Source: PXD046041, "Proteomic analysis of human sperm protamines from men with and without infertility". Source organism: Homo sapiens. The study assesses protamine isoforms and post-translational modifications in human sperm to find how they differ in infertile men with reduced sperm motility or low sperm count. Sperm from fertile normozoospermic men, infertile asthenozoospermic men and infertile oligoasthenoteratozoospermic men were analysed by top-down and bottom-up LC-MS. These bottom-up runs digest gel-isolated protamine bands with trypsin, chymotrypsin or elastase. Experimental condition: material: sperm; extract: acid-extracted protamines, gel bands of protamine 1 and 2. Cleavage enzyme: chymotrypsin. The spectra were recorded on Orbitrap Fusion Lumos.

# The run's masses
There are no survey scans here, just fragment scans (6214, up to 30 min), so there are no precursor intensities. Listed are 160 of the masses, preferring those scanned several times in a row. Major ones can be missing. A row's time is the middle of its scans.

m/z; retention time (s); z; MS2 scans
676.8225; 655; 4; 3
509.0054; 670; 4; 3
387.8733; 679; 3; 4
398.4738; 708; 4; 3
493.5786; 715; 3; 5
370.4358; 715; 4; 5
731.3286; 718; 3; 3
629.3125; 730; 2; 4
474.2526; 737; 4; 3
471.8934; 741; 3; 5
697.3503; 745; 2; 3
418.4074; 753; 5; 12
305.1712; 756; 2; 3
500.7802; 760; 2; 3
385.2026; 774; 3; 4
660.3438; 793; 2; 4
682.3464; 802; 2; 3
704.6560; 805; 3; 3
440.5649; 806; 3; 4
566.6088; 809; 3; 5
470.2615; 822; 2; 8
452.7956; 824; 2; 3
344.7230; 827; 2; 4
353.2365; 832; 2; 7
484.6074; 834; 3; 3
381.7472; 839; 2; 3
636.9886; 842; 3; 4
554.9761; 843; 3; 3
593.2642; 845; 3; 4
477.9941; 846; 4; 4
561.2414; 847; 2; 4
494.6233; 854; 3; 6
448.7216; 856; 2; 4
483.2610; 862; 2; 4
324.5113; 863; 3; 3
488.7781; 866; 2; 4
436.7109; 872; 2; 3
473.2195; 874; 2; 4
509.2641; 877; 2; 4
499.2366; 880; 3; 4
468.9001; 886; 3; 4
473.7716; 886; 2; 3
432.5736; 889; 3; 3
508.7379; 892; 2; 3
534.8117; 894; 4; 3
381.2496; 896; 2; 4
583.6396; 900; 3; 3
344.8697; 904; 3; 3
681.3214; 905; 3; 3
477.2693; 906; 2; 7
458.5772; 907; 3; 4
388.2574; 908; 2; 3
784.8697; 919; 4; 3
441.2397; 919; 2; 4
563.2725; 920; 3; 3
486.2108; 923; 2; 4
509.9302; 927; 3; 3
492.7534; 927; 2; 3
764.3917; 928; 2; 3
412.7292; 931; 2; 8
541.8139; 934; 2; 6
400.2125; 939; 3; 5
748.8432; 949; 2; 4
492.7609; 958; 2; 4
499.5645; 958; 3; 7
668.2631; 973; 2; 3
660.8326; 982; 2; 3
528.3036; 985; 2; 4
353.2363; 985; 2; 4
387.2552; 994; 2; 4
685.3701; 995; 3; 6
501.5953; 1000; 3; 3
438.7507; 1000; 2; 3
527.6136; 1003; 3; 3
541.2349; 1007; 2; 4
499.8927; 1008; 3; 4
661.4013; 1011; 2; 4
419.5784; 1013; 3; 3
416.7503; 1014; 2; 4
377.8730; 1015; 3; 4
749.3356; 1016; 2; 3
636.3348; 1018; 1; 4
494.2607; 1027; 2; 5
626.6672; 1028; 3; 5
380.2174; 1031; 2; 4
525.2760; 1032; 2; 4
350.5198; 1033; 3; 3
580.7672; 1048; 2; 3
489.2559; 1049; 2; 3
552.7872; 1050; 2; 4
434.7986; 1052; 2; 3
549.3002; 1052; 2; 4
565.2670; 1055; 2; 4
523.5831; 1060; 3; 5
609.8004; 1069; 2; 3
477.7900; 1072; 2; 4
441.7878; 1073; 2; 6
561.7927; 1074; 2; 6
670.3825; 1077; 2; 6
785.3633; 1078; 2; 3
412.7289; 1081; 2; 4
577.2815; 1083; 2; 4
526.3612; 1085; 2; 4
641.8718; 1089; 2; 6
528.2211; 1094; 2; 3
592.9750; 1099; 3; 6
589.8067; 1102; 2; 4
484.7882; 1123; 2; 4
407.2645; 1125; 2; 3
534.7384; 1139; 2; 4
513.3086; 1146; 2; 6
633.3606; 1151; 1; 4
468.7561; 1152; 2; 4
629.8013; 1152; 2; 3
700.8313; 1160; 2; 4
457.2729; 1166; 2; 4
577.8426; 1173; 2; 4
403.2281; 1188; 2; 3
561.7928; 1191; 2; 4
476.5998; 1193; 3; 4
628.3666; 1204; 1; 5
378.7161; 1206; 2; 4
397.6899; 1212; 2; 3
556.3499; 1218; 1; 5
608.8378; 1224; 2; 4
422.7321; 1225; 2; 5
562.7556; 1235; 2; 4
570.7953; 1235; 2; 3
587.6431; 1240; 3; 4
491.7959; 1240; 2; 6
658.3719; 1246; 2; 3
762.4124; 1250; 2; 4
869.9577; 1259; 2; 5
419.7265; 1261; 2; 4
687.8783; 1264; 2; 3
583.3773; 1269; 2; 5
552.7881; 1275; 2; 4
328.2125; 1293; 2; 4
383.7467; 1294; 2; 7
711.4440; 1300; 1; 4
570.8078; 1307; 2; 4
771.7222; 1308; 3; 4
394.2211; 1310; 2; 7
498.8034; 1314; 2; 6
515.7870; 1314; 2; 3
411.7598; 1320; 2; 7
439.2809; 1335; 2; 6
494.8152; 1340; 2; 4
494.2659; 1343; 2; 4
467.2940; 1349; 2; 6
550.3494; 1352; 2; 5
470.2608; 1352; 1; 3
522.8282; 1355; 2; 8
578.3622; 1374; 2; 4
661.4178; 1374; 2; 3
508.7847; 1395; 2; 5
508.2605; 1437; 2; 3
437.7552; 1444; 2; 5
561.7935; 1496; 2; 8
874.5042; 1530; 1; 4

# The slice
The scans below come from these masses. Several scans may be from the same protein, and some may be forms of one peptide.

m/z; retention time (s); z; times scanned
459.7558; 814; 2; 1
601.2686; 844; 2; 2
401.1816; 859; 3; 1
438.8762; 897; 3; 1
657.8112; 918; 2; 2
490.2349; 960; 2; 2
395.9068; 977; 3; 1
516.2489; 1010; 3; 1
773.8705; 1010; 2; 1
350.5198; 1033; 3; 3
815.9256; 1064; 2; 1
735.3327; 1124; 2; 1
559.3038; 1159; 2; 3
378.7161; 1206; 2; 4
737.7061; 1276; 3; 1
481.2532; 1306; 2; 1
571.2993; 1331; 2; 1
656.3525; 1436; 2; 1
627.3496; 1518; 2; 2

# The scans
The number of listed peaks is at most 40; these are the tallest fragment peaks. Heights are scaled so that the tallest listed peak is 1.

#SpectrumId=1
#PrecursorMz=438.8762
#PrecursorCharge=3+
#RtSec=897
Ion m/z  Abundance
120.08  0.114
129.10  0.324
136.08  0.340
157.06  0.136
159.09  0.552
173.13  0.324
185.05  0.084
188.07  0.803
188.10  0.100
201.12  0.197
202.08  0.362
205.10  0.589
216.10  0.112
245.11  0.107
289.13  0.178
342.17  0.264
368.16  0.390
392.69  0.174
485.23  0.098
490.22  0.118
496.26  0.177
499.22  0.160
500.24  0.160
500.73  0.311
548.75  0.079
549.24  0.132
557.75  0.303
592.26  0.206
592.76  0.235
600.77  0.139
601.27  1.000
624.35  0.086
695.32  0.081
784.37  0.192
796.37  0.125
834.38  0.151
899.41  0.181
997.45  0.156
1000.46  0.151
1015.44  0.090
ID: LSNTNC[Carboxymethyl]KKYW (near certain, 99%)
Explained peaks: 136.08 is Imm-Y, 159.09 is Imm-W, 173.13 is a2, 188.10 is int(NT-CO), 201.12 is b2, 202.08 is int(SN), 205.10 is y1, 216.10 is int(NT), 368.16 is y2, 496.26 is y3, 500.73 is y7++, 548.75 is y8-H2O++, 549.24 is y8-NH3++, 557.75 is y8++, 592.26 is y9-H2O++, 592.76 is y9-NH3++, 601.27 is y9++, 624.35 is y4, 899.41 is y6, 1000.46 is y7

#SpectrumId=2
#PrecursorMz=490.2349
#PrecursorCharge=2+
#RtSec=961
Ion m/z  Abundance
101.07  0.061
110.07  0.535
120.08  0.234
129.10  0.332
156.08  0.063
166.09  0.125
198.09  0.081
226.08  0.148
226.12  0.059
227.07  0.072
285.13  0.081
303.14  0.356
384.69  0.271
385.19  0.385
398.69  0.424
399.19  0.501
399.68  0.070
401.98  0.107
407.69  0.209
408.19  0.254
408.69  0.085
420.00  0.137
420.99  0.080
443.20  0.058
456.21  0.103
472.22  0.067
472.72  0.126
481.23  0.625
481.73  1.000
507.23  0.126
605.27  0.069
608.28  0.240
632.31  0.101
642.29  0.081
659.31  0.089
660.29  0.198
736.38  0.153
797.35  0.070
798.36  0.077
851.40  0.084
ID: QDKTGFHF (near certain, 99%)
Explained peaks: 101.07 is a1, 110.07 is Imm-H, 120.08 is Imm-F, 166.09 is y1, 226.08 is b2-H2O, 227.07 is b2-NH3, 285.13 is y2-H2O, 303.14 is y2, 398.69 is b7-H2O++, 407.69 is b7++, 443.20 is int(TGFH), 456.21 is b4-NH3, 481.23 is precursor-H2O++, 481.73 is precursor-NH3++, 507.23 is y4, 608.28 is y5, 659.31 is b6-H2O, 660.29 is b6-NH3, 736.38 is y6, 797.35 is b7-NH3, 851.40 is y7

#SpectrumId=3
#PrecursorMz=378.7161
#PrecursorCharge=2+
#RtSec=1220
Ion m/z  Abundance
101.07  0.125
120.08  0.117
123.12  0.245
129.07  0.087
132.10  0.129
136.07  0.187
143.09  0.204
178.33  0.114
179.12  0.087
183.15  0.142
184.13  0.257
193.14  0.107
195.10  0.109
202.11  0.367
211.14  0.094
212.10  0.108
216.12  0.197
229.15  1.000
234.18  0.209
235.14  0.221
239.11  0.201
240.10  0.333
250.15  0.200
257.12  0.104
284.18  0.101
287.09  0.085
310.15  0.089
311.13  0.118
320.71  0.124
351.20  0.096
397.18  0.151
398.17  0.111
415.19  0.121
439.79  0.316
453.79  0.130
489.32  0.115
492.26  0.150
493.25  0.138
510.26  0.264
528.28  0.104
ID: QQASLPL (near certain, 99%)
Explained peaks: 101.07 is a1, 132.10 is y1, 211.14 is y2-H2O, 229.15 is y2, 239.11 is b2-H2O, 240.10 is b2-NH3, 257.12 is b2, 310.15 is b3-H2O, 311.13 is b3-NH3, 397.18 is b4-H2O, 398.17 is b4-NH3, 415.19 is b4, 510.26 is b5-H2O, 528.28 is b5

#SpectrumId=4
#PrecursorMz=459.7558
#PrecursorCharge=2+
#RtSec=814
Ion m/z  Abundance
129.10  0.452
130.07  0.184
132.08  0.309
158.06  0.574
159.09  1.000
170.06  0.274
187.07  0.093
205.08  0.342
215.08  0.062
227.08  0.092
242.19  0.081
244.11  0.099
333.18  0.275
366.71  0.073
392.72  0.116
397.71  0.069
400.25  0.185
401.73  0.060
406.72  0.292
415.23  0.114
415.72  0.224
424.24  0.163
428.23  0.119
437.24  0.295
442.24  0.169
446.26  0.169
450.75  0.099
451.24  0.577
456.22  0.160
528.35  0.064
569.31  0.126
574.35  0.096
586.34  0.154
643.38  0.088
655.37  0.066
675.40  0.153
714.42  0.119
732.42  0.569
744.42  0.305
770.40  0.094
ID: WGTKIKDA (near certain, 99%)
Explained peaks: 159.09 is Imm-W, 187.07 is y2-H2O, 205.08 is y2, 242.19 is int(KI), 244.11 is b2, 333.18 is y3, 366.71 is y7++, 400.25 is int(GTKI), 406.72 is b7-NH3++, 415.23 is b7++, 446.26 is y4, 450.75 is precursor-H2O++, 451.24 is precursor-NH3++, 456.22 is b4-NH3, 569.31 is b5-NH3, 574.35 is y5, 586.34 is b5, 675.40 is y6, 732.42 is y7

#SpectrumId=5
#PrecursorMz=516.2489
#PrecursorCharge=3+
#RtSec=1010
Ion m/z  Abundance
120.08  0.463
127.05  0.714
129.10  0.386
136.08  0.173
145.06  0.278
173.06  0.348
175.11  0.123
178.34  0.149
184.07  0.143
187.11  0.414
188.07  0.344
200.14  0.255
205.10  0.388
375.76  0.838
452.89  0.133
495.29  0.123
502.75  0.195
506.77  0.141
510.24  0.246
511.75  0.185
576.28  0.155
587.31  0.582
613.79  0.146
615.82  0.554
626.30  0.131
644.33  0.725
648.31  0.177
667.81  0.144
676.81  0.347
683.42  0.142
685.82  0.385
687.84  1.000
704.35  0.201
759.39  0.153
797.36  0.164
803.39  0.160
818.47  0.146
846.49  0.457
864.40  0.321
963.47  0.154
ID: GDSGGPLVC[Carboxymethyl]KKNGAW (near certain, 99%)
Explained peaks: 145.06 is a2, 173.06 is b2, 205.10 is y1, 510.24 is precursor-H2O+++, 587.31 is y10++, 615.82 is y11++, 644.33 is y12++, 687.84 is y13++, 864.40 is y7, 963.47 is y8

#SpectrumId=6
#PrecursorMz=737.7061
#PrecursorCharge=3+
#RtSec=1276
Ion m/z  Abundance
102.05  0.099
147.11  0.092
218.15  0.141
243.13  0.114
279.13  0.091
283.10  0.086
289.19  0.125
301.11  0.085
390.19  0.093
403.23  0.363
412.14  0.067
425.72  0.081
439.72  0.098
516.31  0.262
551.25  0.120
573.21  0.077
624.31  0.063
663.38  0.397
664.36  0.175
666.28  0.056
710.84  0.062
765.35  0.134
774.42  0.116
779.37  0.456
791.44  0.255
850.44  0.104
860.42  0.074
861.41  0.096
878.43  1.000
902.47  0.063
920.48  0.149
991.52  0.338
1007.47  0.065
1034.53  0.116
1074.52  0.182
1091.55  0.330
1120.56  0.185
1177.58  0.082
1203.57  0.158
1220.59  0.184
ID: LGEHNIDVLEGNEQFINAAK (very likely, 90%)
Explained peaks: 102.05 is Imm-E, 147.11 is y1, 218.15 is y2, 243.13 is int(LE), 283.10 is int(EGN-H2O), 289.19 is y3, 301.11 is int(EGN), 390.19 is b7++, 403.23 is y4, 439.72 is b8++, 516.31 is y5, 551.25 is b5, 663.38 is y6, 710.84 is b13++, 774.42 is y7-NH3, 779.37 is b7, 791.44 is y7, 850.44 is a8, 860.42 is b8-H2O, 861.41 is b8-NH3, 878.43 is b8, 902.47 is y8-H2O, 920.48 is y8, 991.52 is b9, 1034.53 is y9, 1074.52 is y10-NH3, 1091.55 is y10, 1120.56 is b10, 1177.58 is b11, 1203.57 is y11-NH3, 1220.59 is y11

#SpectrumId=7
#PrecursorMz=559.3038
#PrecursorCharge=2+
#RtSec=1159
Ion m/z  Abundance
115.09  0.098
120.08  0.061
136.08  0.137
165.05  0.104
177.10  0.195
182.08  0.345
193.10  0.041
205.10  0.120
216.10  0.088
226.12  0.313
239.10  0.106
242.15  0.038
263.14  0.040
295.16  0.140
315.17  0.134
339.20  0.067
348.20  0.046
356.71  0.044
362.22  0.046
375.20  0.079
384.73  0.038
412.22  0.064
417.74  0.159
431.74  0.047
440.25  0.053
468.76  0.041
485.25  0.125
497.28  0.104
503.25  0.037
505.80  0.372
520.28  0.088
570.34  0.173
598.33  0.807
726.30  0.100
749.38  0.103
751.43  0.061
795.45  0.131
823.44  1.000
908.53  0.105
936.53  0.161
ID: RAEQLPQIY (near certain, 99%)
Explained peaks: 136.08 is Imm-Y, 182.08 is y1, 226.12 is int(PQ), 242.15 is int(QL), 295.16 is y2, 339.20 is int(QLP), 348.20 is b6++, 412.22 is b7++, 468.76 is b8++, 485.25 is b4, 503.25 is y4-NH3, 520.28 is y4, 570.34 is a5, 598.33 is b5, 795.45 is a7, 823.44 is b7, 908.53 is a8, 936.53 is b8

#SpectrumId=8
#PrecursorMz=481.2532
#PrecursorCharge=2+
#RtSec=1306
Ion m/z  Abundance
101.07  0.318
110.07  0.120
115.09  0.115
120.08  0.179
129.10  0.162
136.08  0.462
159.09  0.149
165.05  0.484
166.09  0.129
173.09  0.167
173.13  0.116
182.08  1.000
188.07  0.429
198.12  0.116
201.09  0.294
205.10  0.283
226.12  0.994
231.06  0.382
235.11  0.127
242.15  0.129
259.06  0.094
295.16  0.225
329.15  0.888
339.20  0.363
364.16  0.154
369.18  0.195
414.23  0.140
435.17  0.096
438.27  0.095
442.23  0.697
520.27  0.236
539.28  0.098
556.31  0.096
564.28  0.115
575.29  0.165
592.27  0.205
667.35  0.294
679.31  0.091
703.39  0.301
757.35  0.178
Against scan 7, this peptide measures about 156.10 Da lighter. The peaks in common include that scan's y1, y2 and y4. Shifted by that mass: scan 7's b4 to 329.15 (b3 here), b5 to 442.23 (b4 here), b7 to 667.35 (b6 here).
ID: AEQLPQIY (near certain, 99%)
Explained peaks: 101.07 is Imm-Q, 136.08 is Imm-Y, 173.09 is a2, 182.08 is y1, 198.12 is int(PQ-CO), 201.09 is b2, 226.12 is int(PQ), 242.15 is int(QL), 295.16 is y2, 329.15 is b3, 339.20 is int(QLP), 414.23 is a4, 442.23 is b4, 520.27 is y4, 539.28 is b5, 667.35 is b6

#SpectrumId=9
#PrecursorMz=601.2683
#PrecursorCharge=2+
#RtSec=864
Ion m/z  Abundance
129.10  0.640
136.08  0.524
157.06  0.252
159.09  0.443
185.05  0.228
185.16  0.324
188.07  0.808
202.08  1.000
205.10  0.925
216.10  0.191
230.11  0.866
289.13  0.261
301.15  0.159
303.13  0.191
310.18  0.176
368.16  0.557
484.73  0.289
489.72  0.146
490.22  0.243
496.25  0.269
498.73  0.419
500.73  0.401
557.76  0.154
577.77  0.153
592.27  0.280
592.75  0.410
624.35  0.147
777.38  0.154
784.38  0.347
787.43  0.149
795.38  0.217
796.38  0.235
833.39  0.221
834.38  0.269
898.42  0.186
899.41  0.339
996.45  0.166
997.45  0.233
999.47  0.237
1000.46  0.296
Relative to scan 1, the neutral mass is about 113.08 Da lighter. The peaks in common include scan 1's y1, y2, y3, y4, y6, y7, y7++ and y8++.
ID: SNTNC[Carboxymethyl]KKYW (near certain, 99%)
Explained peaks: 136.08 is Imm-Y, 159.09 is Imm-W, 185.05 is b2-NH3, 202.08 is b2, 205.10 is y1, 216.10 is int(NT), 303.13 is b3, 368.16 is y2, 490.22 is b8-H2O++, 496.25 is y3, 500.73 is y7++, 557.76 is y8++, 592.27 is precursor-H2O++, 592.75 is precursor-NH3++, 624.35 is y4, 834.38 is b7, 899.41 is y6, 997.45 is b8, 1000.46 is y7

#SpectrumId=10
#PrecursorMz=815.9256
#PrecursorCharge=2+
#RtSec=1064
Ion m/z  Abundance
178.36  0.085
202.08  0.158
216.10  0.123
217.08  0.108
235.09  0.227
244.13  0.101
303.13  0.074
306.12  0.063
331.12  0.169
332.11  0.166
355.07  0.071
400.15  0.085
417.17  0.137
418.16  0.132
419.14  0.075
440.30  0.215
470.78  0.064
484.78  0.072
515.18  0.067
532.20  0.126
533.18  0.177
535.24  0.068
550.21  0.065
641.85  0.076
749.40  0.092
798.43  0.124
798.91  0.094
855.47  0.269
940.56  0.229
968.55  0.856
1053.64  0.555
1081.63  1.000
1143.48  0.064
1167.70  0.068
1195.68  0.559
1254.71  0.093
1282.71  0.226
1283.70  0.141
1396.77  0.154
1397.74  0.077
ID: ALVRPSSSGLINSNTD (near certain, 99%)
Explained peaks: 202.08 is int(NS), 216.10 is int(NT), 217.08 is y2-H2O, 235.09 is y2, 303.13 is int(SNT), 331.12 is y3-H2O, 332.11 is y3-NH3, 417.17 is int(NSNT), 418.16 is y4-H2O, 419.14 is y4-NH3, 440.30 is b4, 484.78 is b10++, 532.20 is y5-H2O, 533.18 is y5-NH3, 550.21 is y5, 641.85 is b13++, 749.40 is b15++, 855.47 is b9, 940.56 is a10, 968.55 is b10, 1053.64 is a11, 1081.63 is b11, 1195.68 is b12, 1254.71 is a13, 1282.71 is b13

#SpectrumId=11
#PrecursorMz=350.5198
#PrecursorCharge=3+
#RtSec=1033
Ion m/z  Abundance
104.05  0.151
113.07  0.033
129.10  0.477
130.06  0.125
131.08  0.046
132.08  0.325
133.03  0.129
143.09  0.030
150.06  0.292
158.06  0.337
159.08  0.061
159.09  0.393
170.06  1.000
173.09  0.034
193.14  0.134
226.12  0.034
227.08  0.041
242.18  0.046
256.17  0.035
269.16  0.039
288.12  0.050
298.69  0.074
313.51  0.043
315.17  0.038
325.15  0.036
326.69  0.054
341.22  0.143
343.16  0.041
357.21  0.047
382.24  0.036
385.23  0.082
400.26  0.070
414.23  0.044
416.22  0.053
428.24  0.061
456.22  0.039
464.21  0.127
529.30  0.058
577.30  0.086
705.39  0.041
Against scan 4, the neutral mass is about 131.04 Da heavier. Moved by the same mass: scan 4's y3 to 464.21 (y4 here), y4 to 577.30 (y5 here), y5 to 705.39 (y6 here).
ID: WGTKIKDAM (very likely, 95%)
Explained peaks: 104.05 is Imm-M, 150.06 is y1, 159.09 is Imm-W, 315.17 is int(KDA), 357.21 is int(IKD), 400.26 is int(GTKI), 456.22 is b4-NH3, 464.21 is y4, 577.30 is y5, 705.39 is y6

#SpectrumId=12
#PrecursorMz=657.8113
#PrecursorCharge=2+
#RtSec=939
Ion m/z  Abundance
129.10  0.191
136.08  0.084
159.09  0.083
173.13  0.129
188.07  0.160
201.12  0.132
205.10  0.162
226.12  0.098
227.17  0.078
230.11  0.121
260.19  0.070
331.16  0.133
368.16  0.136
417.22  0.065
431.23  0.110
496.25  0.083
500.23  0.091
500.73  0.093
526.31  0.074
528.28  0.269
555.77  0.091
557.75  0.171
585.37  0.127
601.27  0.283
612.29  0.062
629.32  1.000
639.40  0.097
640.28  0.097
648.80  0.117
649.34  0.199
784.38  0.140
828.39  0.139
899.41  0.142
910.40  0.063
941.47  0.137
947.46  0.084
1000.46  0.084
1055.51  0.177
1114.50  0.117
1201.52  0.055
Same neutral mass as scan 1, at another charge. Shared peaks include that scan's y1, y2, y3, y6, y7, y7++, y8++ and y9++.
ID: LSNTNC[Carboxymethyl]KKYW (near certain, 99%)
Explained peaks: 136.08 is Imm-Y, 159.09 is Imm-W, 173.13 is a2, 201.12 is b2, 205.10 is y1, 368.16 is y2, 496.25 is y3, 500.73 is y7++, 555.77 is b9++, 557.75 is y8++, 601.27 is y9++, 648.80 is precursor-H2O++, 899.41 is y6, 947.46 is b8, 1000.46 is y7, 1114.50 is y8, 1201.52 is y9

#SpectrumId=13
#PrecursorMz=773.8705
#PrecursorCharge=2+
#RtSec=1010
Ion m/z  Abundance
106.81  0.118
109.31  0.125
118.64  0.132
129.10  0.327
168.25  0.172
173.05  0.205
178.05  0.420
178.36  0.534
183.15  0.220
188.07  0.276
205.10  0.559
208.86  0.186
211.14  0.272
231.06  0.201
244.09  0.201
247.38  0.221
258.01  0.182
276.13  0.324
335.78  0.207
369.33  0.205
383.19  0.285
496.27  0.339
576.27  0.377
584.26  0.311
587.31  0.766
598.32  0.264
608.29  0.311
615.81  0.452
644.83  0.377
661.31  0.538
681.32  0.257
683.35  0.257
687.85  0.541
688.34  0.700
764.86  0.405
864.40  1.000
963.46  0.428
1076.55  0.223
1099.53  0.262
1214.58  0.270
The same neutral mass as scan 5, at another charge and at about the same time. Shared peaks include scan 5's b2, y1, y7, y8, y10++, y11++ and y13++.
ID: GDSGGPLVC[Carboxymethyl]KKNGAW (near certain, 99%)
Explained peaks: 173.05 is b2, 183.15 is int(PL-CO), 205.10 is y1, 211.14 is int(PL), 276.13 is y2, 584.26 is b7, 587.31 is y10++, 615.81 is y11++, 687.85 is y13++, 688.34 is y13++ 13C, 764.86 is precursor-H2O++, 864.40 is y7, 963.46 is y8, 1076.55 is y9, 1214.58 is b12

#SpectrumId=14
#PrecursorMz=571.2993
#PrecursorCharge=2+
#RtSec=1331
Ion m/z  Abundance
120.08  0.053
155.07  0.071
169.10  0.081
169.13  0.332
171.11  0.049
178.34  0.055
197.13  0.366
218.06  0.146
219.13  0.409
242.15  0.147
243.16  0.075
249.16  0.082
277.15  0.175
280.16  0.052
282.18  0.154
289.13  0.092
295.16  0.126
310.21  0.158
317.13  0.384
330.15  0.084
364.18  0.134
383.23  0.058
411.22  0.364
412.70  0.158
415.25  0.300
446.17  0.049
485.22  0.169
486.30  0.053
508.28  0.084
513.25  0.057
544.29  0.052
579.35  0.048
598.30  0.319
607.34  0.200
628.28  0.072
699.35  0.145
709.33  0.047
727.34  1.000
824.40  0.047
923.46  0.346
ID: C[Carboxymethyl]GVPAIQPVLS (likely, 70%)
Explained peaks: 219.13 is y2, 282.18 is int(PAI), 310.21 is int(PVL), 415.25 is y4, 699.35 is a7, 709.33 is b7-H2O, 727.34 is b7, 824.40 is b8, 923.46 is b9

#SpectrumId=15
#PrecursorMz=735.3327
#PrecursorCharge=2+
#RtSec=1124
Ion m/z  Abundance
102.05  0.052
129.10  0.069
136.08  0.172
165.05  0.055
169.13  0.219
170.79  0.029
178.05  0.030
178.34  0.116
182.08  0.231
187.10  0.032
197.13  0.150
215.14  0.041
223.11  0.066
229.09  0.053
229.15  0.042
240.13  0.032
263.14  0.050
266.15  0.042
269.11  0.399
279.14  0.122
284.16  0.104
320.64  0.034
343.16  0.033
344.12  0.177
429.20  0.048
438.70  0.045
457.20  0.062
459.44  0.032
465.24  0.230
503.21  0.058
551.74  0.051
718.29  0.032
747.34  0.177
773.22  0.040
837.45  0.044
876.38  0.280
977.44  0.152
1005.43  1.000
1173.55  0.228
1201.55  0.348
ID: RATSC[Carboxymethyl]GLEEPVSY (near certain, 99%)
Explained peaks: 102.05 is Imm-E, 136.08 is Imm-Y, 169.13 is int(PV-CO), 182.08 is y1, 197.13 is int(PV), 266.15 is int(PVS-H2O), 269.11 is y2, 284.16 is int(PVS), 438.70 is b8++, 465.24 is y4, 551.74 is b10++, 747.34 is b7, 876.38 is b8, 977.44 is a9, 1005.43 is b9, 1173.55 is a11, 1201.55 is b11

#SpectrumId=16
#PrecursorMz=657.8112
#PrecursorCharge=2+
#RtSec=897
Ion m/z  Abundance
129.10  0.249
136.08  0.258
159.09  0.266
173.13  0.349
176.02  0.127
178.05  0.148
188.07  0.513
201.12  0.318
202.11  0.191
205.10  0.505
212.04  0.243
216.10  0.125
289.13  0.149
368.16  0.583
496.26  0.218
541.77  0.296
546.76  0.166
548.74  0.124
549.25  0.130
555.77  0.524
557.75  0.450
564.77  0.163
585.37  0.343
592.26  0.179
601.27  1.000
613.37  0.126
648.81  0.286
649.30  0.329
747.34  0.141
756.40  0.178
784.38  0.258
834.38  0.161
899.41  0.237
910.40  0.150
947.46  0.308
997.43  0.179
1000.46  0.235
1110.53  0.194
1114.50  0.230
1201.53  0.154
The same precursor as scan 12. Shared peaks include that scan's y2, y3, y6, y7, y8, y8++, y9 and y9++.
ID: LSNTNC[Carboxymethyl]KKYW (near certain, 99%)
Explained peaks: 136.08 is Imm-Y, 159.09 is Imm-W, 173.13 is a2, 201.12 is b2, 205.10 is y1, 216.10 is int(NT), 368.16 is y2, 496.26 is y3, 546.76 is b9-H2O++, 548.74 is y8-H2O++, 549.25 is y8-H2O++ 13C, 555.77 is b9++, 557.75 is y8++, 592.26 is y9-H2O++, 601.27 is y9++, 648.81 is precursor-H2O++, 649.30 is precursor-NH3++, 899.41 is y6, 947.46 is b8, 1000.46 is y7, 1110.53 is b9, 1114.50 is y8, 1201.53 is y9

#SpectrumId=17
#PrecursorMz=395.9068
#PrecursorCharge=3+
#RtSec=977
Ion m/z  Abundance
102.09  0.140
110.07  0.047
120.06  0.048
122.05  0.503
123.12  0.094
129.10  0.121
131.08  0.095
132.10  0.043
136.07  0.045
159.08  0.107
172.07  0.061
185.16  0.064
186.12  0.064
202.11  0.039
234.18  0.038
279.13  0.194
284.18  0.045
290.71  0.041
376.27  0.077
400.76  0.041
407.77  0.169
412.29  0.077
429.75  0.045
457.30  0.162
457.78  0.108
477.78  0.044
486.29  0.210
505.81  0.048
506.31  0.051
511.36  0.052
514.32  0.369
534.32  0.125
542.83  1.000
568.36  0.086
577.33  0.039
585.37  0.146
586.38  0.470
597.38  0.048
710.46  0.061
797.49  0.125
ID: TGNVSIRGRIL (near certain, 99%)
Explained peaks: 131.08 is a2, 132.10 is y1, 159.08 is b2, 172.07 is int(GN), 407.77 is y7++, 457.30 is y8++, 505.81 is y9-NH3++, 506.31 is y9-NH3++ 13C, 514.32 is y9++, 534.32 is y10-NH3++, 542.83 is y10++, 597.38 is y5-NH3, 710.46 is y6-NH3, 797.49 is y7-NH3

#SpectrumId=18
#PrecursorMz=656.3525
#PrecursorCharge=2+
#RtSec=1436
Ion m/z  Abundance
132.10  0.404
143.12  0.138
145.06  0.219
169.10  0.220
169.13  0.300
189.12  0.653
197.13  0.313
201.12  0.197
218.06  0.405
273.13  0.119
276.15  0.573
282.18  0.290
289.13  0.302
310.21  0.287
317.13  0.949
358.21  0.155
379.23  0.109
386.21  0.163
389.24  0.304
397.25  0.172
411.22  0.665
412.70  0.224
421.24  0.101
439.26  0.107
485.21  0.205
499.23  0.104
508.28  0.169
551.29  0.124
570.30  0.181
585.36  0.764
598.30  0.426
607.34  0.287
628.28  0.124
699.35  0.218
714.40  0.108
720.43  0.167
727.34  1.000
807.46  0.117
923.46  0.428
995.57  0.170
ID: C[Carboxymethyl]GVPAIQPVLSGL (very likely, 90%)
Explained peaks: 132.10 is y1, 189.12 is y2, 276.15 is y3, 282.18 is int(PAI), 310.21 is int(PVL), 389.24 is y4, 397.25 is int(PVLS), 585.36 is y6, 699.35 is a7, 727.34 is b7, 923.46 is b9

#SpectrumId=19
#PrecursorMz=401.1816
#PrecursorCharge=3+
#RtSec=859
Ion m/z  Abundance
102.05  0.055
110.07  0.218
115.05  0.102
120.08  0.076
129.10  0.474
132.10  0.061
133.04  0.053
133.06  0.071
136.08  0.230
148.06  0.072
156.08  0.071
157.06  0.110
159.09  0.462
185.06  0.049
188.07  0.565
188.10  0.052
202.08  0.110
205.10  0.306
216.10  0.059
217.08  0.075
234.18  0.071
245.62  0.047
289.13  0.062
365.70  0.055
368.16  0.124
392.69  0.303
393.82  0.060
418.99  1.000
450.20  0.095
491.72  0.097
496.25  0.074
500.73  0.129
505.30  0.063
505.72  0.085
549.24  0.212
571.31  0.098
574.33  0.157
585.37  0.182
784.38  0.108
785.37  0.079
The same neutral mass as scan 9, in a different charge state and at about the same time. Recurring here: scan 9's b2, y1, y2, y3 and y7++.
ID: SNTNC[Carboxymethyl]KKYW (near certain, 99%)
Explained peaks: 136.08 is Imm-Y, 159.09 is Imm-W, 185.06 is b2-NH3, 202.08 is b2, 205.10 is y1, 368.16 is y2, 450.20 is y6++, 491.72 is y7-H2O++, 496.25 is y3, 500.73 is y7++, 549.24 is y8-NH3++, 785.37 is y5

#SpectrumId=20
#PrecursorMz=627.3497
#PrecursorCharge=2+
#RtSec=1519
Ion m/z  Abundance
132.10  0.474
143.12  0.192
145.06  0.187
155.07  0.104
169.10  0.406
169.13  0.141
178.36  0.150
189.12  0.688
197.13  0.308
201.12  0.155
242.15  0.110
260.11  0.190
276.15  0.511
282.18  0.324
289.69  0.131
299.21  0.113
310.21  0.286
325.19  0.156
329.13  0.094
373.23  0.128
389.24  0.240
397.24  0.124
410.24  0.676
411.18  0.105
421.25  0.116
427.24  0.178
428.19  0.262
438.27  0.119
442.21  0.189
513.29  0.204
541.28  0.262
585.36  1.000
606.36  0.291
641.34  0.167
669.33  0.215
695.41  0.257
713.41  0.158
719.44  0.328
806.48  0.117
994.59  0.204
Relative to scan 18, the neutral mass is about 58.01 Da lighter. Recurring here: scan 18's y1, y2, y3, y4 and y6. Shifted by that mass: scan 18's b7 to 669.33.
ID: CGVPAIQPVLSGL (near certain, 99%)
Explained peaks: 132.10 is y1, 145.06 is int(SG), 169.10 is int(PA), 169.13 is int(VP-CO), 189.12 is y2, 197.13 is int(VP), 201.12 is int(LS), 242.15 is int(IQ), 260.11 is b3, 276.15 is y3, 282.18 is int(PAI), 310.21 is int(PVL), 325.19 is int(QPV), 389.24 is y4, 397.24 is int(PVLS), 410.24 is int(PAIQ), 428.19 is b5, 438.27 is int(IQPV), 513.29 is a6, 541.28 is b6, 585.36 is y6, 606.36 is int(PAIQPV), 641.34 is a7, 669.33 is b7, 695.41 is y7-H2O, 713.41 is y7, 994.59 is y10

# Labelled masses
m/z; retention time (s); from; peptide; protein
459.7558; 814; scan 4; WGTKIKDA; Chymotrypsinogen A (P00766) of Bos taurus, a contaminant
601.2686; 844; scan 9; SNTNC[Carboxymethyl]KKYW; Chymotrypsinogen A (P00766) of Bos taurus, a contaminant
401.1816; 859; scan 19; SNTNC[Carboxymethyl]KKYW; Chymotrypsinogen A (P00766) of Bos taurus, a contaminant
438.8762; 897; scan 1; LSNTNC[Carboxymethyl]KKYW; Chymotrypsinogen A (P00766) of Bos taurus, a contaminant
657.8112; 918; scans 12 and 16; LSNTNC[Carboxymethyl]KKYW; Chymotrypsinogen A (P00766) of Bos taurus, a contaminant
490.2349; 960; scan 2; QDKTGFHF; Chymotrypsinogen A (P00766) of Bos taurus (or a close relative), a contaminant
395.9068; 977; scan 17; TGNVSIRGRIL; RPS11
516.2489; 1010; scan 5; GDSGGPLVC[Carboxymethyl]KKNGAW; Chymotrypsinogen A (P00766) of Bos taurus, a contaminant
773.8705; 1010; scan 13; GDSGGPLVC[Carboxymethyl]KKNGAW; Chymotrypsinogen A (P00766) of Bos taurus, a contaminant
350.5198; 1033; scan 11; WGTKIKDAM; Chymotrypsinogen A (P00766) of Bos taurus, a contaminant
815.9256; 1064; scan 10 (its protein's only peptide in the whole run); ALVRPSSSGLINSNTD; CT83 (rests on one peptide)
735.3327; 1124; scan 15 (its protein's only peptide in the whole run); RATSC[Carboxymethyl]GLEEPVSY; SPACA4 (rests on one peptide)
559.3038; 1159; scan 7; RAEQLPQIY; ZPBP
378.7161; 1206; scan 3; QQASLPL; Chymotrypsinogen A (P00766) of Bos taurus, a contaminant
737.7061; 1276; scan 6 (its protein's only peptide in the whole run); LGEHNIDVLEGNEQFINAAK; Trypsin (P00761) of Sus scrofa, a contaminant (rests on one peptide)
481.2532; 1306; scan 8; AEQLPQIY; ZPBP
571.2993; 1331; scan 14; C[Carboxymethyl]GVPAIQPVLS (uncertain); Chymotrypsinogen A (P00766) of Bos taurus, a contaminant, if the peptide is right
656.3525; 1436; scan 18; C[Carboxymethyl]GVPAIQPVLSGL; Chymotrypsinogen A (P00766) of Bos taurus, a contaminant
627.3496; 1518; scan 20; CGVPAIQPVLSGL; Chymotrypsinogen A (P00766) of Bos taurus, a contaminant

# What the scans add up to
- Scans 1, 2, 3, 4, 5, 9, 11, 12, 13, 16, 18, 19 and 20: 8 peptides of Chymotrypsinogen A (P00766, Bos taurus), a common contaminant. These scans cover residues 1-13, 34-41, 156-180 and 193-207 of its 245 residues. 1 of the peptides could also come from a close relative. Scan 14 may belong here too.
- Scans 7 and 8: 2 peptides of Zona pellucida-binding protein 1 (ZPBP, Q9BS86). These scans cover residues 280-288 of its 351 residues.